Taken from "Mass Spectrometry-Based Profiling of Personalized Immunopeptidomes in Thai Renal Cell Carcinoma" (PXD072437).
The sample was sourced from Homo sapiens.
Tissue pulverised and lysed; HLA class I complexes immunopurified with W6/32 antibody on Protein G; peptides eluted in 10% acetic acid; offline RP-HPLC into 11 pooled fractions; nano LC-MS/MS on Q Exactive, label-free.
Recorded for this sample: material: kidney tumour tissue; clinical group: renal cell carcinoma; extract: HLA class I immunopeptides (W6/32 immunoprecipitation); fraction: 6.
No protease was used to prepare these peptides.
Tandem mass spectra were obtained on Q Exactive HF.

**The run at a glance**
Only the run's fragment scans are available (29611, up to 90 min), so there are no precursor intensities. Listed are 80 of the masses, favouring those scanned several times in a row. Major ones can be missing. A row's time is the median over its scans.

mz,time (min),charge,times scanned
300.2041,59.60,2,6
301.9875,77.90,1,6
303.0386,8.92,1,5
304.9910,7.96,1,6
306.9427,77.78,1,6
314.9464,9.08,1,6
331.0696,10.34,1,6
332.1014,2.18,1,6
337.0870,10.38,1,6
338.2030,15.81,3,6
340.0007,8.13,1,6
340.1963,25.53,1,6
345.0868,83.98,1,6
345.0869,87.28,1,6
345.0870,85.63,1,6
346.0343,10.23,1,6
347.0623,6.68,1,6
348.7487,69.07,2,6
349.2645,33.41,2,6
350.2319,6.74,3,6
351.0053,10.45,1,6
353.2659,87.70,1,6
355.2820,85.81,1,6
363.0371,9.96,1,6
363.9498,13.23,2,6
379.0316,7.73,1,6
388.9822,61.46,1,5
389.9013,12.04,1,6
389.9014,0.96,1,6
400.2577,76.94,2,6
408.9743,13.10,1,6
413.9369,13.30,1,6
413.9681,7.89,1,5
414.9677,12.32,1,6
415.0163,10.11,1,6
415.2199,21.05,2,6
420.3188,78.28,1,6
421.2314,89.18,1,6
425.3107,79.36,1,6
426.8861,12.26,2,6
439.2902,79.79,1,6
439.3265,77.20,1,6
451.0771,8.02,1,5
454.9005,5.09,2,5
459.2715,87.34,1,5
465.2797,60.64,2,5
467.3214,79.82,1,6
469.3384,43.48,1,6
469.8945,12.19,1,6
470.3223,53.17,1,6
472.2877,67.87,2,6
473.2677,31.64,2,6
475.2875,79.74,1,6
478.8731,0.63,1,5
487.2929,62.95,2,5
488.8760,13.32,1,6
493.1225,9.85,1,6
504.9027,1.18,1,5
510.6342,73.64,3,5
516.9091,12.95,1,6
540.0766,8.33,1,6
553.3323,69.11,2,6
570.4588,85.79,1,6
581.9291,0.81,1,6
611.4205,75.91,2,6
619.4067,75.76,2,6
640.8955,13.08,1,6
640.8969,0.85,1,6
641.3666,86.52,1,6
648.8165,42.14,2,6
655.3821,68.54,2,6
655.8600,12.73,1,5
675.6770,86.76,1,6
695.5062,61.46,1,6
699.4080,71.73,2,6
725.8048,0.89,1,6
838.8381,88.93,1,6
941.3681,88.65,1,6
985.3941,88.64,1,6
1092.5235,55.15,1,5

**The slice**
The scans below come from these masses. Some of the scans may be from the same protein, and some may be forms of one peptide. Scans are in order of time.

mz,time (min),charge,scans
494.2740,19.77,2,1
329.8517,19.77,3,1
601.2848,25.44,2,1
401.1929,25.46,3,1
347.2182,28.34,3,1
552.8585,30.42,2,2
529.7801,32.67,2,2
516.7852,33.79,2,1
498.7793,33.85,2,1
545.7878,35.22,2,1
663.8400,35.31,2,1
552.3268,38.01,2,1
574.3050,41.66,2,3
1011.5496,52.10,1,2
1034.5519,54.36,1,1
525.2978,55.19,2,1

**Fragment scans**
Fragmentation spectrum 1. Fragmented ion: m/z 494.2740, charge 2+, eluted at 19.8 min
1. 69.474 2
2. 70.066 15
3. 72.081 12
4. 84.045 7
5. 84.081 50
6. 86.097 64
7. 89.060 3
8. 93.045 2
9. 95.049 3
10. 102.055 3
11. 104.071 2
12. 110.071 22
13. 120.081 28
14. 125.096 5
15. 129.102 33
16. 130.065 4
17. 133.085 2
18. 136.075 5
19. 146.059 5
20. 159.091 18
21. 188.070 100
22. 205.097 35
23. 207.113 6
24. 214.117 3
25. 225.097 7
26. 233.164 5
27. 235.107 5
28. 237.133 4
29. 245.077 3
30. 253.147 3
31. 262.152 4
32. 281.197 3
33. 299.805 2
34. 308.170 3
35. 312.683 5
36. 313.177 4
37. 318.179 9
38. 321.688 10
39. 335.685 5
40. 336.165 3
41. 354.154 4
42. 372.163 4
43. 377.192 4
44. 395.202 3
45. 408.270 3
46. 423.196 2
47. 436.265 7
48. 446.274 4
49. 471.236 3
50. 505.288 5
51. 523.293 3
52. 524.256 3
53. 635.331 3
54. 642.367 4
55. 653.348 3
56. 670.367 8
First choice: KAVHSFLW
Certainty: 90%
From: Diamine oxidase [copper-containing] (AOC1, P19801)
Marked peaks:
ion	m/z
y1 +W	205.097
y2 +L	318.179
b4	436.265
b5 +S	523.293
b5 2+	262.152
b6 +F	670.367
b6 2+	335.685
y5-H2O 2+	336.165
b3-H2O	281.197
b5-H2O	505.288
b5-H2O 2+	253.147
b6-NH3	653.348
a4	408.270
a6	642.367
internal SF-CO	207.113
internal HS	225.097
internal SF	235.107
internal VH	237.133
internal AVH	308.170
internal HSF-H2O	354.154
internal HSF	372.163
internal AVHS	395.202
internal VHSF	471.236
immonium V	72.081
immonium K-NH3	84.081
immonium L/I	86.097
immonium H	110.071
immonium F	120.081
immonium W	159.091

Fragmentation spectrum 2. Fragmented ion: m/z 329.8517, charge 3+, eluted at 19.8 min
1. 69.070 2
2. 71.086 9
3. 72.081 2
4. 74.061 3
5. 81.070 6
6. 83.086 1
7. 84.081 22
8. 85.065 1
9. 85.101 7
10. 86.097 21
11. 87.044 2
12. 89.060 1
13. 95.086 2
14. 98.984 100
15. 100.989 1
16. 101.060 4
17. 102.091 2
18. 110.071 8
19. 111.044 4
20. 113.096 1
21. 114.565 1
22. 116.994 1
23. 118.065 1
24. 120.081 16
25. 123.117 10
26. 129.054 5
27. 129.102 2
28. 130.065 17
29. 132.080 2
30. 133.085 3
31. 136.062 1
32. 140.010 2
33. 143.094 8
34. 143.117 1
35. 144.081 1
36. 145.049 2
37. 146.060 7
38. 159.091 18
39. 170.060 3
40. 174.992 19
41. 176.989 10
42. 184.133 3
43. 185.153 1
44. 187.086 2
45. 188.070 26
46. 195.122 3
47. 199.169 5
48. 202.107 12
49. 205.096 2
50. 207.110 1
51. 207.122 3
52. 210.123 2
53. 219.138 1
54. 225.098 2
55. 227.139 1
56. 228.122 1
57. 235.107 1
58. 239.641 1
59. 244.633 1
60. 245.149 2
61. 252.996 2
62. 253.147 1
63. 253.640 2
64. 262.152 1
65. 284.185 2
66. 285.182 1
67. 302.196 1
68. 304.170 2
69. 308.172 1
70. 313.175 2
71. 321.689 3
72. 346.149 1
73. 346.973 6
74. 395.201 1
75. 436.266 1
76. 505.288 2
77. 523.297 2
The same neutral mass as scan 1, in a different charge state and at about the same time. Shared peaks include scan 1's b4, b5, b5 2+ and y1.
First choice: KAVHSFLW
Certainty: 85%
From: Diamine oxidase [copper-containing] (AOC1, P19801)
Marked peaks:
ion	m/z
y1 +W	205.096
b4	436.266
b5 +S	523.297
b5 2+	262.152
y1-H2O	187.086
b4-NH3 2+	210.123
b5-H2O	505.288
b5-H2O 2+	253.147
b5-NH3 2+	253.640
immonium V	72.081
immonium K-NH3	84.081
immonium L/I	86.097
immonium H	110.071
immonium F	120.081
immonium W	159.091

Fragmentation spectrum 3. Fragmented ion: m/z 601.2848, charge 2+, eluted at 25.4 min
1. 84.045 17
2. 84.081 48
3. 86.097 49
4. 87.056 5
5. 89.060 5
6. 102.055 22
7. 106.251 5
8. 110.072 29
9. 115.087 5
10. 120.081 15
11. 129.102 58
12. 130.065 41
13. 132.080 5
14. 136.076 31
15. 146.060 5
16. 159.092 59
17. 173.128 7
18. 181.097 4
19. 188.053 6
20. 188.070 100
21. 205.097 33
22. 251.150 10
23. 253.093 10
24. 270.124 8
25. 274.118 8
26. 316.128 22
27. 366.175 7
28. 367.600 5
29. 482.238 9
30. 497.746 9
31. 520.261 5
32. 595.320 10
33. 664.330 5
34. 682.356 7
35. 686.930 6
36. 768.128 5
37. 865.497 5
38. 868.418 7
First choice: KTDHLSWEW
Certainty: 99%
From: Rho GDP-dissociation inhibitor 1 (ARHGDIA, P52565)
Marked peaks:
ion	m/z
y1 +W	205.097
b4	482.238
b5 +L	595.320
b6 +S	682.356
b7 +W	868.418
y2-H2O	316.128
b6-H2O	664.330
internal DHL	366.175
immonium E-H2O	84.045
immonium K-NH3	84.081
immonium L/I	86.097
immonium E	102.055
immonium H	110.072
immonium W	159.092

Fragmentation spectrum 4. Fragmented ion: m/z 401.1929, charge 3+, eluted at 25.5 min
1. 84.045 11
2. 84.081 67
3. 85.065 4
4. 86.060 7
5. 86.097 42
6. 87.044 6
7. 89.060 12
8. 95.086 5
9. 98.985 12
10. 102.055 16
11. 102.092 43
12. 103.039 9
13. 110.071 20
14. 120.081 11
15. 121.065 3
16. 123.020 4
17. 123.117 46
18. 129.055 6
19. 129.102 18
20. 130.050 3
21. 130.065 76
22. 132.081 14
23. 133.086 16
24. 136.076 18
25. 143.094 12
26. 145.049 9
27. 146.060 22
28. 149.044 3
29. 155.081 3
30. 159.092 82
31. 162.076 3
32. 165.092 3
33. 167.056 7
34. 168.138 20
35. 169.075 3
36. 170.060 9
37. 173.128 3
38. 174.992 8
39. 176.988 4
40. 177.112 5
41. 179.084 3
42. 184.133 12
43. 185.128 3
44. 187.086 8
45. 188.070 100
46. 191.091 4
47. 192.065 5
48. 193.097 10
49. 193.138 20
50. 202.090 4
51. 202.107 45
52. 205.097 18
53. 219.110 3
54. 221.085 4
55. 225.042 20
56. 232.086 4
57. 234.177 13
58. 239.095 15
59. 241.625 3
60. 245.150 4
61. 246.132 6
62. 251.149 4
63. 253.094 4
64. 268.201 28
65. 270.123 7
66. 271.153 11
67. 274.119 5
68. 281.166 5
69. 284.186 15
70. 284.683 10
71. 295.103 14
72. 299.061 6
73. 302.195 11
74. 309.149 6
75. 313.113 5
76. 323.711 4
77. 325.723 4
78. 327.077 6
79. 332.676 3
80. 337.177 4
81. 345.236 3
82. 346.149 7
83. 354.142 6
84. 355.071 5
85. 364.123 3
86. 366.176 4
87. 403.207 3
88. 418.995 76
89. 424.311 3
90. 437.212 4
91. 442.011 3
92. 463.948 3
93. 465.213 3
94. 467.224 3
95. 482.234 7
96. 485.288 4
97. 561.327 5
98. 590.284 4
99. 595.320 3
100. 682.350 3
Same neutral mass as scan 3, in a different charge state and at about the same time. Recurring here: that scan's b4, b5, b6 and y1.
First choice: KTDHLSWEW
Certainty: 90%
From: Rho GDP-dissociation inhibitor 1 (ARHGDIA, P52565)
Marked peaks:
ion	m/z
y1 +W	205.097
b4	482.234
b4 2+	241.625
b5 +L	595.320
b6 +S	682.350
y1-H2O	187.086
b4-NH3	465.213
b6-H2O 2+	332.676
immonium E-H2O	84.045
immonium K-NH3	84.081
immonium L/I	86.097
immonium E	102.055
immonium H	110.071
immonium W	159.092

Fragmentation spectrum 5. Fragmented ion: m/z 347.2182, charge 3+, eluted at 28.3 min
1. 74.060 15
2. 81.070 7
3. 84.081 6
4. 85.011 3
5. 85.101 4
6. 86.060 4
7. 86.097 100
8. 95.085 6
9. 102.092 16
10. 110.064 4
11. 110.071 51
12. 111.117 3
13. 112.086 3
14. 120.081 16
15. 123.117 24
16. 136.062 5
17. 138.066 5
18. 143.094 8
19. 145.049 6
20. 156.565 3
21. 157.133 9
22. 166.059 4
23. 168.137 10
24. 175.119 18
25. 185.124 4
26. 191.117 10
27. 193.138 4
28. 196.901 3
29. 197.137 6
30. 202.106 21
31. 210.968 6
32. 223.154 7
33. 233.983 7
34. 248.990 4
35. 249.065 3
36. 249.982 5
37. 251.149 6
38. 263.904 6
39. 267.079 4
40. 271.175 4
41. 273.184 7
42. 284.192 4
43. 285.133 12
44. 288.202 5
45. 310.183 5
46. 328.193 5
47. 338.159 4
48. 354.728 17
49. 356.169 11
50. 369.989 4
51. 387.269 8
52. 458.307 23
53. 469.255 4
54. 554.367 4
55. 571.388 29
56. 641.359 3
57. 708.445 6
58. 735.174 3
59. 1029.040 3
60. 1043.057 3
First choice: LAFHLAVLR
Certainty: 99%
From: Glutamine--fructose-6-phosphate aminotransferase [isomerizing] 1 (GFPT1, Q06210)
Marked peaks:
ion	m/z
y1 +R	175.119
y2 +L	288.202
y3 +V	387.269
y4 +A	458.307
y5 +L	571.388
y6 +H	708.445
y6 2+	354.728
b4	469.255
y2-NH3	271.175
y5-NH3	554.367
a2	157.133
internal HL-CO	223.154
internal HL	251.149
internal FH	285.133
internal AFH	356.169
immonium L/I	86.097
immonium H	110.071
immonium R-NH3	112.086
immonium F	120.081

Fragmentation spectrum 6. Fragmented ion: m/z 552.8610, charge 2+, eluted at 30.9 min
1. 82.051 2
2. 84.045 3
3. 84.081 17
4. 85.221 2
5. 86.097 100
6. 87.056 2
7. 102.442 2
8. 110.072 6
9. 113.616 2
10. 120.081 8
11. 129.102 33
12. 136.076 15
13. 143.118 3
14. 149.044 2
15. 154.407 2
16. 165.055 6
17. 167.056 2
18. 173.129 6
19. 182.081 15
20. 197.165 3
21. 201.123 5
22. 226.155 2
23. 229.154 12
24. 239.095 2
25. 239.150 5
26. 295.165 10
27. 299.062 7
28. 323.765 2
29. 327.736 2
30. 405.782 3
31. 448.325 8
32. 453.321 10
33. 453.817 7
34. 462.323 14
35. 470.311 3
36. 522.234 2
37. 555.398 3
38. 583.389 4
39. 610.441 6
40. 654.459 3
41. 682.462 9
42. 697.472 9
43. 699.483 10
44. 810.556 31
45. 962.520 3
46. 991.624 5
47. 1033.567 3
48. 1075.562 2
First choice: ISLRLVKLY
Certainty: 99%
From: Dedicator of cytokinesis protein 11 (DOCK11, Q5JSL3)
Marked peaks:
ion	m/z
y1 +Y	182.081
y2 +L	295.165
y8	991.624
b2 +IS	201.123
b4 +LR	470.311
b5 +L	583.389
b6 +V	682.462
b7 +K	810.556
b7 2+	405.782
b8 2+ +L	462.323
b8-H2O 2+	453.321
a2	173.129
a5	555.398
immonium K-NH3	84.081
immonium L/I	86.097
immonium Y	136.076

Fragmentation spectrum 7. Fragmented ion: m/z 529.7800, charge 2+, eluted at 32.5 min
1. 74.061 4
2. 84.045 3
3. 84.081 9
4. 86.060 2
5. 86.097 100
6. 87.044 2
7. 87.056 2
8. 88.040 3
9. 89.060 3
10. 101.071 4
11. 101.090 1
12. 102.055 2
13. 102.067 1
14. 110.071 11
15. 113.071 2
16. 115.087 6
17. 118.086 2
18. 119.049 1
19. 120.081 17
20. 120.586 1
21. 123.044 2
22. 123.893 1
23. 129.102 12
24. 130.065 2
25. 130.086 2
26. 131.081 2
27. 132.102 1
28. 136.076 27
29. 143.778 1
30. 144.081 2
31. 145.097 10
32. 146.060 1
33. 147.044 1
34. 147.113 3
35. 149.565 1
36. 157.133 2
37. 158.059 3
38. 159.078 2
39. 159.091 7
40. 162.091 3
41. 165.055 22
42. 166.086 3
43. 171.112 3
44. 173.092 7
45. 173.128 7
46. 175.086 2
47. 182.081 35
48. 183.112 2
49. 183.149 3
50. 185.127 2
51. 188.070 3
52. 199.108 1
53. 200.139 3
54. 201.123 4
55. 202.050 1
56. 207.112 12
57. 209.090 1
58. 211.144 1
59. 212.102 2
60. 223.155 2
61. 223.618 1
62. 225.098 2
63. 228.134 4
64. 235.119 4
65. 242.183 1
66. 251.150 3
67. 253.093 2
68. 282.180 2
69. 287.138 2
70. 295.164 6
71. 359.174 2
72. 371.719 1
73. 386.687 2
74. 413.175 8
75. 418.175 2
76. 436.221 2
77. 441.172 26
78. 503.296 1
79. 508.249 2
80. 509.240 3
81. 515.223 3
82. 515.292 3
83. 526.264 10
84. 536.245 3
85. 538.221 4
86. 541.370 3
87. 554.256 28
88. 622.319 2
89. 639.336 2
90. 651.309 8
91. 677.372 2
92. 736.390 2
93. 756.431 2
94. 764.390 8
First choice: STDHIPILY
Certainty: 98%
From: Glutamine--fructose-6-phosphate aminotransferase [isomerizing] 1 (GFPT1, Q06210)
Marked peaks:
ion	m/z
y1 +Y	182.081
y2 +L	295.164
b4	441.172
b5 +I	554.256
b6 +P	651.309
b7 +I	764.390
b5-H2O	536.245
a4	413.175
a5	526.264
internal IP-CO	183.149
internal IP	211.144
internal HI-CO	223.155
internal DH-CO	225.098
internal HI	251.150
internal DH	253.093
immonium T	74.061
immonium L/I	86.097
immonium D	88.040
immonium H	110.071
immonium Y	136.076

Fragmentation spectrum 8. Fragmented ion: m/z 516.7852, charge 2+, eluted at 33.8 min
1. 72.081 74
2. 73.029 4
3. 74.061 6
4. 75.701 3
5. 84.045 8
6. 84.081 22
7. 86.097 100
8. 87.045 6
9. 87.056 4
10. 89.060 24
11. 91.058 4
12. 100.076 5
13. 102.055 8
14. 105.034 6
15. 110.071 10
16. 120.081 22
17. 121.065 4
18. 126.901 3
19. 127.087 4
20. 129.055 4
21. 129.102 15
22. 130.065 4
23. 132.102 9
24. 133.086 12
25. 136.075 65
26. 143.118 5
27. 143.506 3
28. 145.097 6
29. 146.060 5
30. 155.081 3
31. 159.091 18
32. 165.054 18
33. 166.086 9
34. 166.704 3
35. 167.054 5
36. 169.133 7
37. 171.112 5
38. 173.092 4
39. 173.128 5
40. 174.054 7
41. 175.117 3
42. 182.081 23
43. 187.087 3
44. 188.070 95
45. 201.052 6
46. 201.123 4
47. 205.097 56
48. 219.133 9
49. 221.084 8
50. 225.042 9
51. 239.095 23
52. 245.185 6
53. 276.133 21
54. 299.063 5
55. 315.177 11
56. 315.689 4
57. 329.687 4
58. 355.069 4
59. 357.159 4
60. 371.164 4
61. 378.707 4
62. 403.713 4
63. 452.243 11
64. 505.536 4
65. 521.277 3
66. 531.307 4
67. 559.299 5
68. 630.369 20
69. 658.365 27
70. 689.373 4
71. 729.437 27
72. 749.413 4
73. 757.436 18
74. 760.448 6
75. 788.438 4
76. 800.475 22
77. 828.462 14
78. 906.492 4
First choice: TGRPFVVAW
Certainty: 99%
From: Hyaluronidase-2 (HYAL2, Q12891)
Marked peaks:
ion	m/z
y1 +W	205.097
y2 +A	276.133
b3 +TGR	315.177
b5 +PF	559.299
b6 +V	658.365
b6 2+	329.687
b7 +V	757.436
y1-H2O	187.087
a1	74.061
a6	630.369
a7	729.437
immonium V	72.081
immonium F	120.081
immonium W	159.091

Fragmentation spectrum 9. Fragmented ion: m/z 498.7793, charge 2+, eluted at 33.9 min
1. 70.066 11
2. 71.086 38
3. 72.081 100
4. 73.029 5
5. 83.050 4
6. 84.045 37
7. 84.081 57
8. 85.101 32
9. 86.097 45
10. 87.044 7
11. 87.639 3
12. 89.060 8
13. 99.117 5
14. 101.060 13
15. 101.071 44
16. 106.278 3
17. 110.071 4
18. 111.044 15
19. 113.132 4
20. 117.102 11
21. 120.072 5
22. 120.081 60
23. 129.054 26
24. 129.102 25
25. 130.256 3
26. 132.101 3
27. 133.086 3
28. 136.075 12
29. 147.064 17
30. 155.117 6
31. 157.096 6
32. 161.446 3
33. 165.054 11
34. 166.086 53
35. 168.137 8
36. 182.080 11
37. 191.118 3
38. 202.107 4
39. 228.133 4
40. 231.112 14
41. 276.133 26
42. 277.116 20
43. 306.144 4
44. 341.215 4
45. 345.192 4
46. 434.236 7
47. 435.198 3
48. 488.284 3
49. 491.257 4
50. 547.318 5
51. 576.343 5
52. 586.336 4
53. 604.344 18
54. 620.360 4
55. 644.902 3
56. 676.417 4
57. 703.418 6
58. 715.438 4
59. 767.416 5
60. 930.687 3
First choice: KSFAIGVQF
Certainty: 99%
From: Solute carrier organic anion transporter family member 2A1 (SLCO2A1, Q92959)
Marked peaks:
ion	m/z
y1 +F	166.086
b4	434.236
b5 +I	547.318
b6 +G	604.344
b7 +V	703.418
y2-H2O	276.133
y2-NH3	277.116
b3-H2O	345.192
b6-H2O	586.336
internal SFA	306.144
internal AIGV	341.215
immonium V	72.081
immonium Q-NH3	84.045
immonium K-NH3	84.081
immonium L/I	86.097
immonium Q	101.071
immonium F	120.081

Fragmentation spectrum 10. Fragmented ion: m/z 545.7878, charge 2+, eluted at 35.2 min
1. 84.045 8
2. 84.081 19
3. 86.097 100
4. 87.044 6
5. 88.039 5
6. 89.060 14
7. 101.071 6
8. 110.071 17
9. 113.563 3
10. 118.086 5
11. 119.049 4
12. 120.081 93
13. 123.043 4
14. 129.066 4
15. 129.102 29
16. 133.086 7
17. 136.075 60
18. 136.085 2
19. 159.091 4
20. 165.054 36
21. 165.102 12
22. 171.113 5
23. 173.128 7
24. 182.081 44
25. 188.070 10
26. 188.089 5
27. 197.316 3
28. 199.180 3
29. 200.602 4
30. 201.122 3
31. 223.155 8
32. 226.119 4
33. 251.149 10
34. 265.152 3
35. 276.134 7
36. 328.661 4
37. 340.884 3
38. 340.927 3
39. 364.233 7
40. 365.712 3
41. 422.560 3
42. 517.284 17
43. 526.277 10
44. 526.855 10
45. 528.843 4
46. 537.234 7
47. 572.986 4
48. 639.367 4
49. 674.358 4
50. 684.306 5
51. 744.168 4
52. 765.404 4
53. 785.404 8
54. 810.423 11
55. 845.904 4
First choice: FQLHIGNVY
Certainty: 98%
From: HAUS augmin-like complex subunit 6 (HAUS6, Q7Z4H7)
Marked peaks:
ion	m/z
y1 +Y	182.081
b2 +FQ	276.134
b4 +LH	526.277
b5 +I	639.367
b7 +GN	810.423
internal IG	171.113
internal LH-CO	223.155
internal LH	251.149
internal LHI	364.233
immonium Q-NH3	84.045
immonium L/I	86.097
immonium Q	101.071
immonium H	110.071
immonium F	120.081
immonium Y	136.075

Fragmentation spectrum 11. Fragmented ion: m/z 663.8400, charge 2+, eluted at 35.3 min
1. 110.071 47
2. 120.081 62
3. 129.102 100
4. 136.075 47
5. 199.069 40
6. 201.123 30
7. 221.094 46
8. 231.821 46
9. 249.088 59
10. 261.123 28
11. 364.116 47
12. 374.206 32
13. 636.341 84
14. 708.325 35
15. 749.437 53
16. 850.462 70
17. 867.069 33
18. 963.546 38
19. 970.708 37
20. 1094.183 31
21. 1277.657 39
First choice: M[+15.9949]TDLTLSRVQF
Certainty: 99%
From: CREB-regulated transcription coactivator 3 (CRTC3, Q6UUV7)
Marked peaks:
ion	m/z
y5	636.341
y6 +L	749.437
y7 +T	850.462
y8 +L	963.546
b2 +M[+15.9949]T	249.088
b3 +D	364.116
a2	221.094
internal LS	201.123
immonium F	120.081

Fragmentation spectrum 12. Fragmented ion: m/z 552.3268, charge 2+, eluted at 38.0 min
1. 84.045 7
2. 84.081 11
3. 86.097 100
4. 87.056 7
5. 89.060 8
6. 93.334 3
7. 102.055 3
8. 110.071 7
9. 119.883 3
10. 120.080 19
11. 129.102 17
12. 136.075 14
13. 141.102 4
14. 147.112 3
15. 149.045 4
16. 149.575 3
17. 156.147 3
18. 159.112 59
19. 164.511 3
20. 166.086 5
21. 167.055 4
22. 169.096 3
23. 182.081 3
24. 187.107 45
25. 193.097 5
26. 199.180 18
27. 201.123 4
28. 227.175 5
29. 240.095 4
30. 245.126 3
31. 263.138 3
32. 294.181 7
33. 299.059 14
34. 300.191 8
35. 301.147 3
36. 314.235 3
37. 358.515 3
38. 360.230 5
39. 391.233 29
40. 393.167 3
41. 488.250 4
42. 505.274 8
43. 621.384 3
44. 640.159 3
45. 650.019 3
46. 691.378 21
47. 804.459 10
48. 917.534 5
First choice: SVLISVNPFK
Certainty: 99%
From: Unconventional myosin-Ie (MYO1E, Q12965) (or a close relative)
Marked peaks:
ion	m/z
y1 +K	147.112
y2 +F	294.181
y3 +P	391.233
y4 +N	505.274
y6 +SV	691.378
y7 +I	804.459
y8 +L	917.534
b2 +SV	187.107
b3 +L	300.191
y1-H2O	129.102
y4-NH3	488.250
b2-H2O	169.096
a2	159.112
internal LI-CO	199.180
internal IS	201.123
internal LI	227.175
internal PF	245.126
internal SVN	301.147
immonium K-NH3	84.081
immonium L/I	86.097
immonium N	87.056
immonium F	120.080

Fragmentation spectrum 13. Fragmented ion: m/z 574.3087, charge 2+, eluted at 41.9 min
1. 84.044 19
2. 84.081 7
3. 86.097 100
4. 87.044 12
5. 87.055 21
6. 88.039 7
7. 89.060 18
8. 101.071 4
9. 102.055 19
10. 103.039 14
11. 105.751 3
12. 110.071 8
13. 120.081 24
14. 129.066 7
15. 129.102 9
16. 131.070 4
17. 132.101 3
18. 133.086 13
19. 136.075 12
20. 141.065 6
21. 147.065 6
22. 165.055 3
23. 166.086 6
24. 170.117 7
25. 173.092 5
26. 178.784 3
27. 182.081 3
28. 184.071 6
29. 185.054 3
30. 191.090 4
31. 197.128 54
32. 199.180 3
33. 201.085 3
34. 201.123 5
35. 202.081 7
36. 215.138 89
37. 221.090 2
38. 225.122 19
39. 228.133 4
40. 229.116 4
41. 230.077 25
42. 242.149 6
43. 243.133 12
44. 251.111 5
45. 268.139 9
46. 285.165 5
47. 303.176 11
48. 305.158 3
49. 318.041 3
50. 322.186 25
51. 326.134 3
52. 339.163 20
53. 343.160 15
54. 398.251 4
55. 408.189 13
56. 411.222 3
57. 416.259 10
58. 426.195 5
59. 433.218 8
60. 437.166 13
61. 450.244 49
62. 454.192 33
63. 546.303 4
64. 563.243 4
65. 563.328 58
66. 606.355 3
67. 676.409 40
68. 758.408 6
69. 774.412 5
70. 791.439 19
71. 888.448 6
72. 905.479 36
First choice: ELNDLIQRF
Certainty: 99%
From: Pericentriolar material 1 protein (PCM1, Q15154)
Marked peaks:
ion	m/z
y1 +F	166.086
y2 +R	322.186
y3 +Q	450.244
y4 +I	563.328
y5 +L	676.409
y6 +D	791.439
y7 +N	905.479
b2 +EL	243.133
y2-NH3	305.158
y3-NH3	433.218
y4-NH3	546.303
y6-NH3	774.412
y7-NH3	888.448
b2-H2O	225.122
b3-H2O	339.163
b4-H2O	454.192
a1	102.055
a2	215.138
internal DL-CO	201.123
internal ND-CO	202.081
internal LN	228.133
internal DL	229.116
internal ND	230.077
internal IQ	242.149
internal QR	285.165
internal LND	343.160
internal IQR	398.251
immonium E-H2O	84.044
immonium L/I	86.097
immonium N	87.055
immonium D	88.039
immonium Q	101.071
immonium F	120.081

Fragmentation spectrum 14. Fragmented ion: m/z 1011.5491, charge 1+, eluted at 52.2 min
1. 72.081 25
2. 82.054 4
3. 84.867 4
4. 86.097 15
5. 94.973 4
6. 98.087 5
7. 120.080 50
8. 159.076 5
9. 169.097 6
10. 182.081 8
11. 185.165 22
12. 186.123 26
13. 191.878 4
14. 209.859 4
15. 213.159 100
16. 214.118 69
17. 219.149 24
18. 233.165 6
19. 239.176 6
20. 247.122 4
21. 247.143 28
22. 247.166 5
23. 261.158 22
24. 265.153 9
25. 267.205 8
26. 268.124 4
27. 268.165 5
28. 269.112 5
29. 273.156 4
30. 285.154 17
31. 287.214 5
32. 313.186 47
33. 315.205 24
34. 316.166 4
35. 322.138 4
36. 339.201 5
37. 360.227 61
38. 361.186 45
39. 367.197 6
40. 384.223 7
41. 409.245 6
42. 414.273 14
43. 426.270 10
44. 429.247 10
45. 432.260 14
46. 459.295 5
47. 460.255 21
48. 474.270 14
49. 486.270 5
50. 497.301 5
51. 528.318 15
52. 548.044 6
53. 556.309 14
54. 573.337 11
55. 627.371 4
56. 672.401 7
First choice: VLFVNVASY
Certainty: 99%
From: Glutathione peroxidase 3 (GPX3, P22352)
Marked peaks:
ion	m/z
y1 +Y	182.081
y2 +S	269.112
b2 +VL	213.159
b3 +F	360.227
b4 +V	459.295
b5 +N	573.337
b6 +V	672.401
y3-H2O	322.138
b5-NH3	556.309
a2	185.165
internal NVA	285.154
internal VNV	313.186
internal FVN	361.186
internal VNVA	384.223
internal FVNV	460.255
internal LFVN	474.270
immonium V	72.081
immonium L/I	86.097
immonium F	120.080

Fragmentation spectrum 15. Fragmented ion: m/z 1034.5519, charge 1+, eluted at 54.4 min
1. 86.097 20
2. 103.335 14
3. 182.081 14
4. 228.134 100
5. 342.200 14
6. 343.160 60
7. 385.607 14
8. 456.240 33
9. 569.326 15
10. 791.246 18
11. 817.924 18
First choice: NLDLLVQGY
Certainty: 80%
Close rivals: VENLLANVY, probability 10%
From: Dynein axonemal heavy chain 11 (DNAH11, Q96DT5), if the peptide is right
Marked peaks, taking the likeliest candidate:
ion	m/z
y1 +Y	182.081
b2 +NL	228.134
b3 +D	343.160
b4 +L	456.240
b5 +L	569.326
internal LDL	342.200
immonium L/I	86.097

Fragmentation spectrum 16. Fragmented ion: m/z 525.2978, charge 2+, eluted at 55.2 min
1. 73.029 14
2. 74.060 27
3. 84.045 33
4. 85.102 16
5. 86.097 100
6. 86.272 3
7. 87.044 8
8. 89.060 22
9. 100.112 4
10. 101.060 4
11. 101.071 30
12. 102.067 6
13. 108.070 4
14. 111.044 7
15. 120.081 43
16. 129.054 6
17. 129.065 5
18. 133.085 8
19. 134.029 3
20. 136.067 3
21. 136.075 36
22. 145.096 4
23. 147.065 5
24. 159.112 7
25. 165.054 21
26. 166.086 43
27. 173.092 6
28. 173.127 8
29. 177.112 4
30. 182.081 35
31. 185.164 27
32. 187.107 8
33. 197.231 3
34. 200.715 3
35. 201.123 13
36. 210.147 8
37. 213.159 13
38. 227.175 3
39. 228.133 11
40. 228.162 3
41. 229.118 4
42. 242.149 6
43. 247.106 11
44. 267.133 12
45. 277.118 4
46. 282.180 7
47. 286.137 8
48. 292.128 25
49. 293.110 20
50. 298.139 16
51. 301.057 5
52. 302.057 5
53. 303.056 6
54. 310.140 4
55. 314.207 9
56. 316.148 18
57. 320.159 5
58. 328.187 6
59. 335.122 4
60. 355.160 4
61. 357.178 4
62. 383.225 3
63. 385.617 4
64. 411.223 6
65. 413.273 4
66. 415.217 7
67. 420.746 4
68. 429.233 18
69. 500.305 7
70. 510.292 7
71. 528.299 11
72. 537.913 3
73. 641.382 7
First choice: VLDSLLVQY
Certainty: 99%
From: Insulin-like growth factor 2 mRNA-binding protein 3 (IGF2BP3, O00425)
Marked peaks:
ion	m/z
y1 +Y	182.081
y2 +Q	310.140
b2 +VL	213.159
b3 +D	328.187
b4 +S	415.217
b5 +L	528.299
b6 +L	641.382
y2-H2O	292.128
y2-NH3	293.110
b5-H2O	510.292
a2	185.164
a5	500.305
internal LDS-H2O	298.139
internal SLL	314.207
internal LDS	316.148
internal SLLV	413.273
internal LDSL	429.233
immonium Q-NH3	84.045
immonium L/I	86.097
immonium Q	101.071
immonium Y	136.075

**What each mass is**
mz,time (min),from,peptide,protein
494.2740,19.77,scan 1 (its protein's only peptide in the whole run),KAVHSFLW,AOC1 (rests on one peptide)
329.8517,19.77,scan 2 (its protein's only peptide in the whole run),KAVHSFLW,AOC1 (rests on one peptide)
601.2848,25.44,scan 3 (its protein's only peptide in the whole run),KTDHLSWEW,ARHGDIA (rests on one peptide)
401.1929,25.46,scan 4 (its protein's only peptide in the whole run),KTDHLSWEW,ARHGDIA (rests on one peptide)
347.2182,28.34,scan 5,LAFHLAVLR,GFPT1
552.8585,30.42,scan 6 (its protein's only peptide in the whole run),ISLRLVKLY,DOCK11 (rests on one peptide)
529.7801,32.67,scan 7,STDHIPILY,GFPT1
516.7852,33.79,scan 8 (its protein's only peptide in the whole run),TGRPFVVAW,HYAL2 (rests on one peptide)
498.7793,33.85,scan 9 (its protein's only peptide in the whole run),KSFAIGVQF,SLCO2A1 (rests on one peptide)
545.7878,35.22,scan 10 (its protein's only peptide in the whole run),FQLHIGNVY,HAUS6 (rests on one peptide)
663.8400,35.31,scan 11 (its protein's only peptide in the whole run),M[+15.9949]TDLTLSRVQF,CRTC3 (rests on one peptide)
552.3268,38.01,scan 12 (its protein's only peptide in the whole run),SVLISVNPFK,MYO1E (or a close relative) (rests on one peptide)
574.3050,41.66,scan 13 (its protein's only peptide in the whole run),ELNDLIQRF,PCM1 (rests on one peptide)
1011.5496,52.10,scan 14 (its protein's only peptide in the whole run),VLFVNVASY,GPX3 (rests on one peptide)
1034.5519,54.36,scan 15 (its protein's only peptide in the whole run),NLDLLVQGY (uncertain),"DNAH11, if the peptide is right (rests on one peptide)"
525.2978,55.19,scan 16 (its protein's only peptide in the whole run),VLDSLLVQY,IGF2BP3 (rests on one peptide)

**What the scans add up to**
- Scans 5 and 7: 2 peptides of Glutamine--fructose-6-phosphate aminotransferase [isomerizing] 1 (GFPT1, Q06210). These scans cover residues 218-226 and 674-682 of its 699 residues.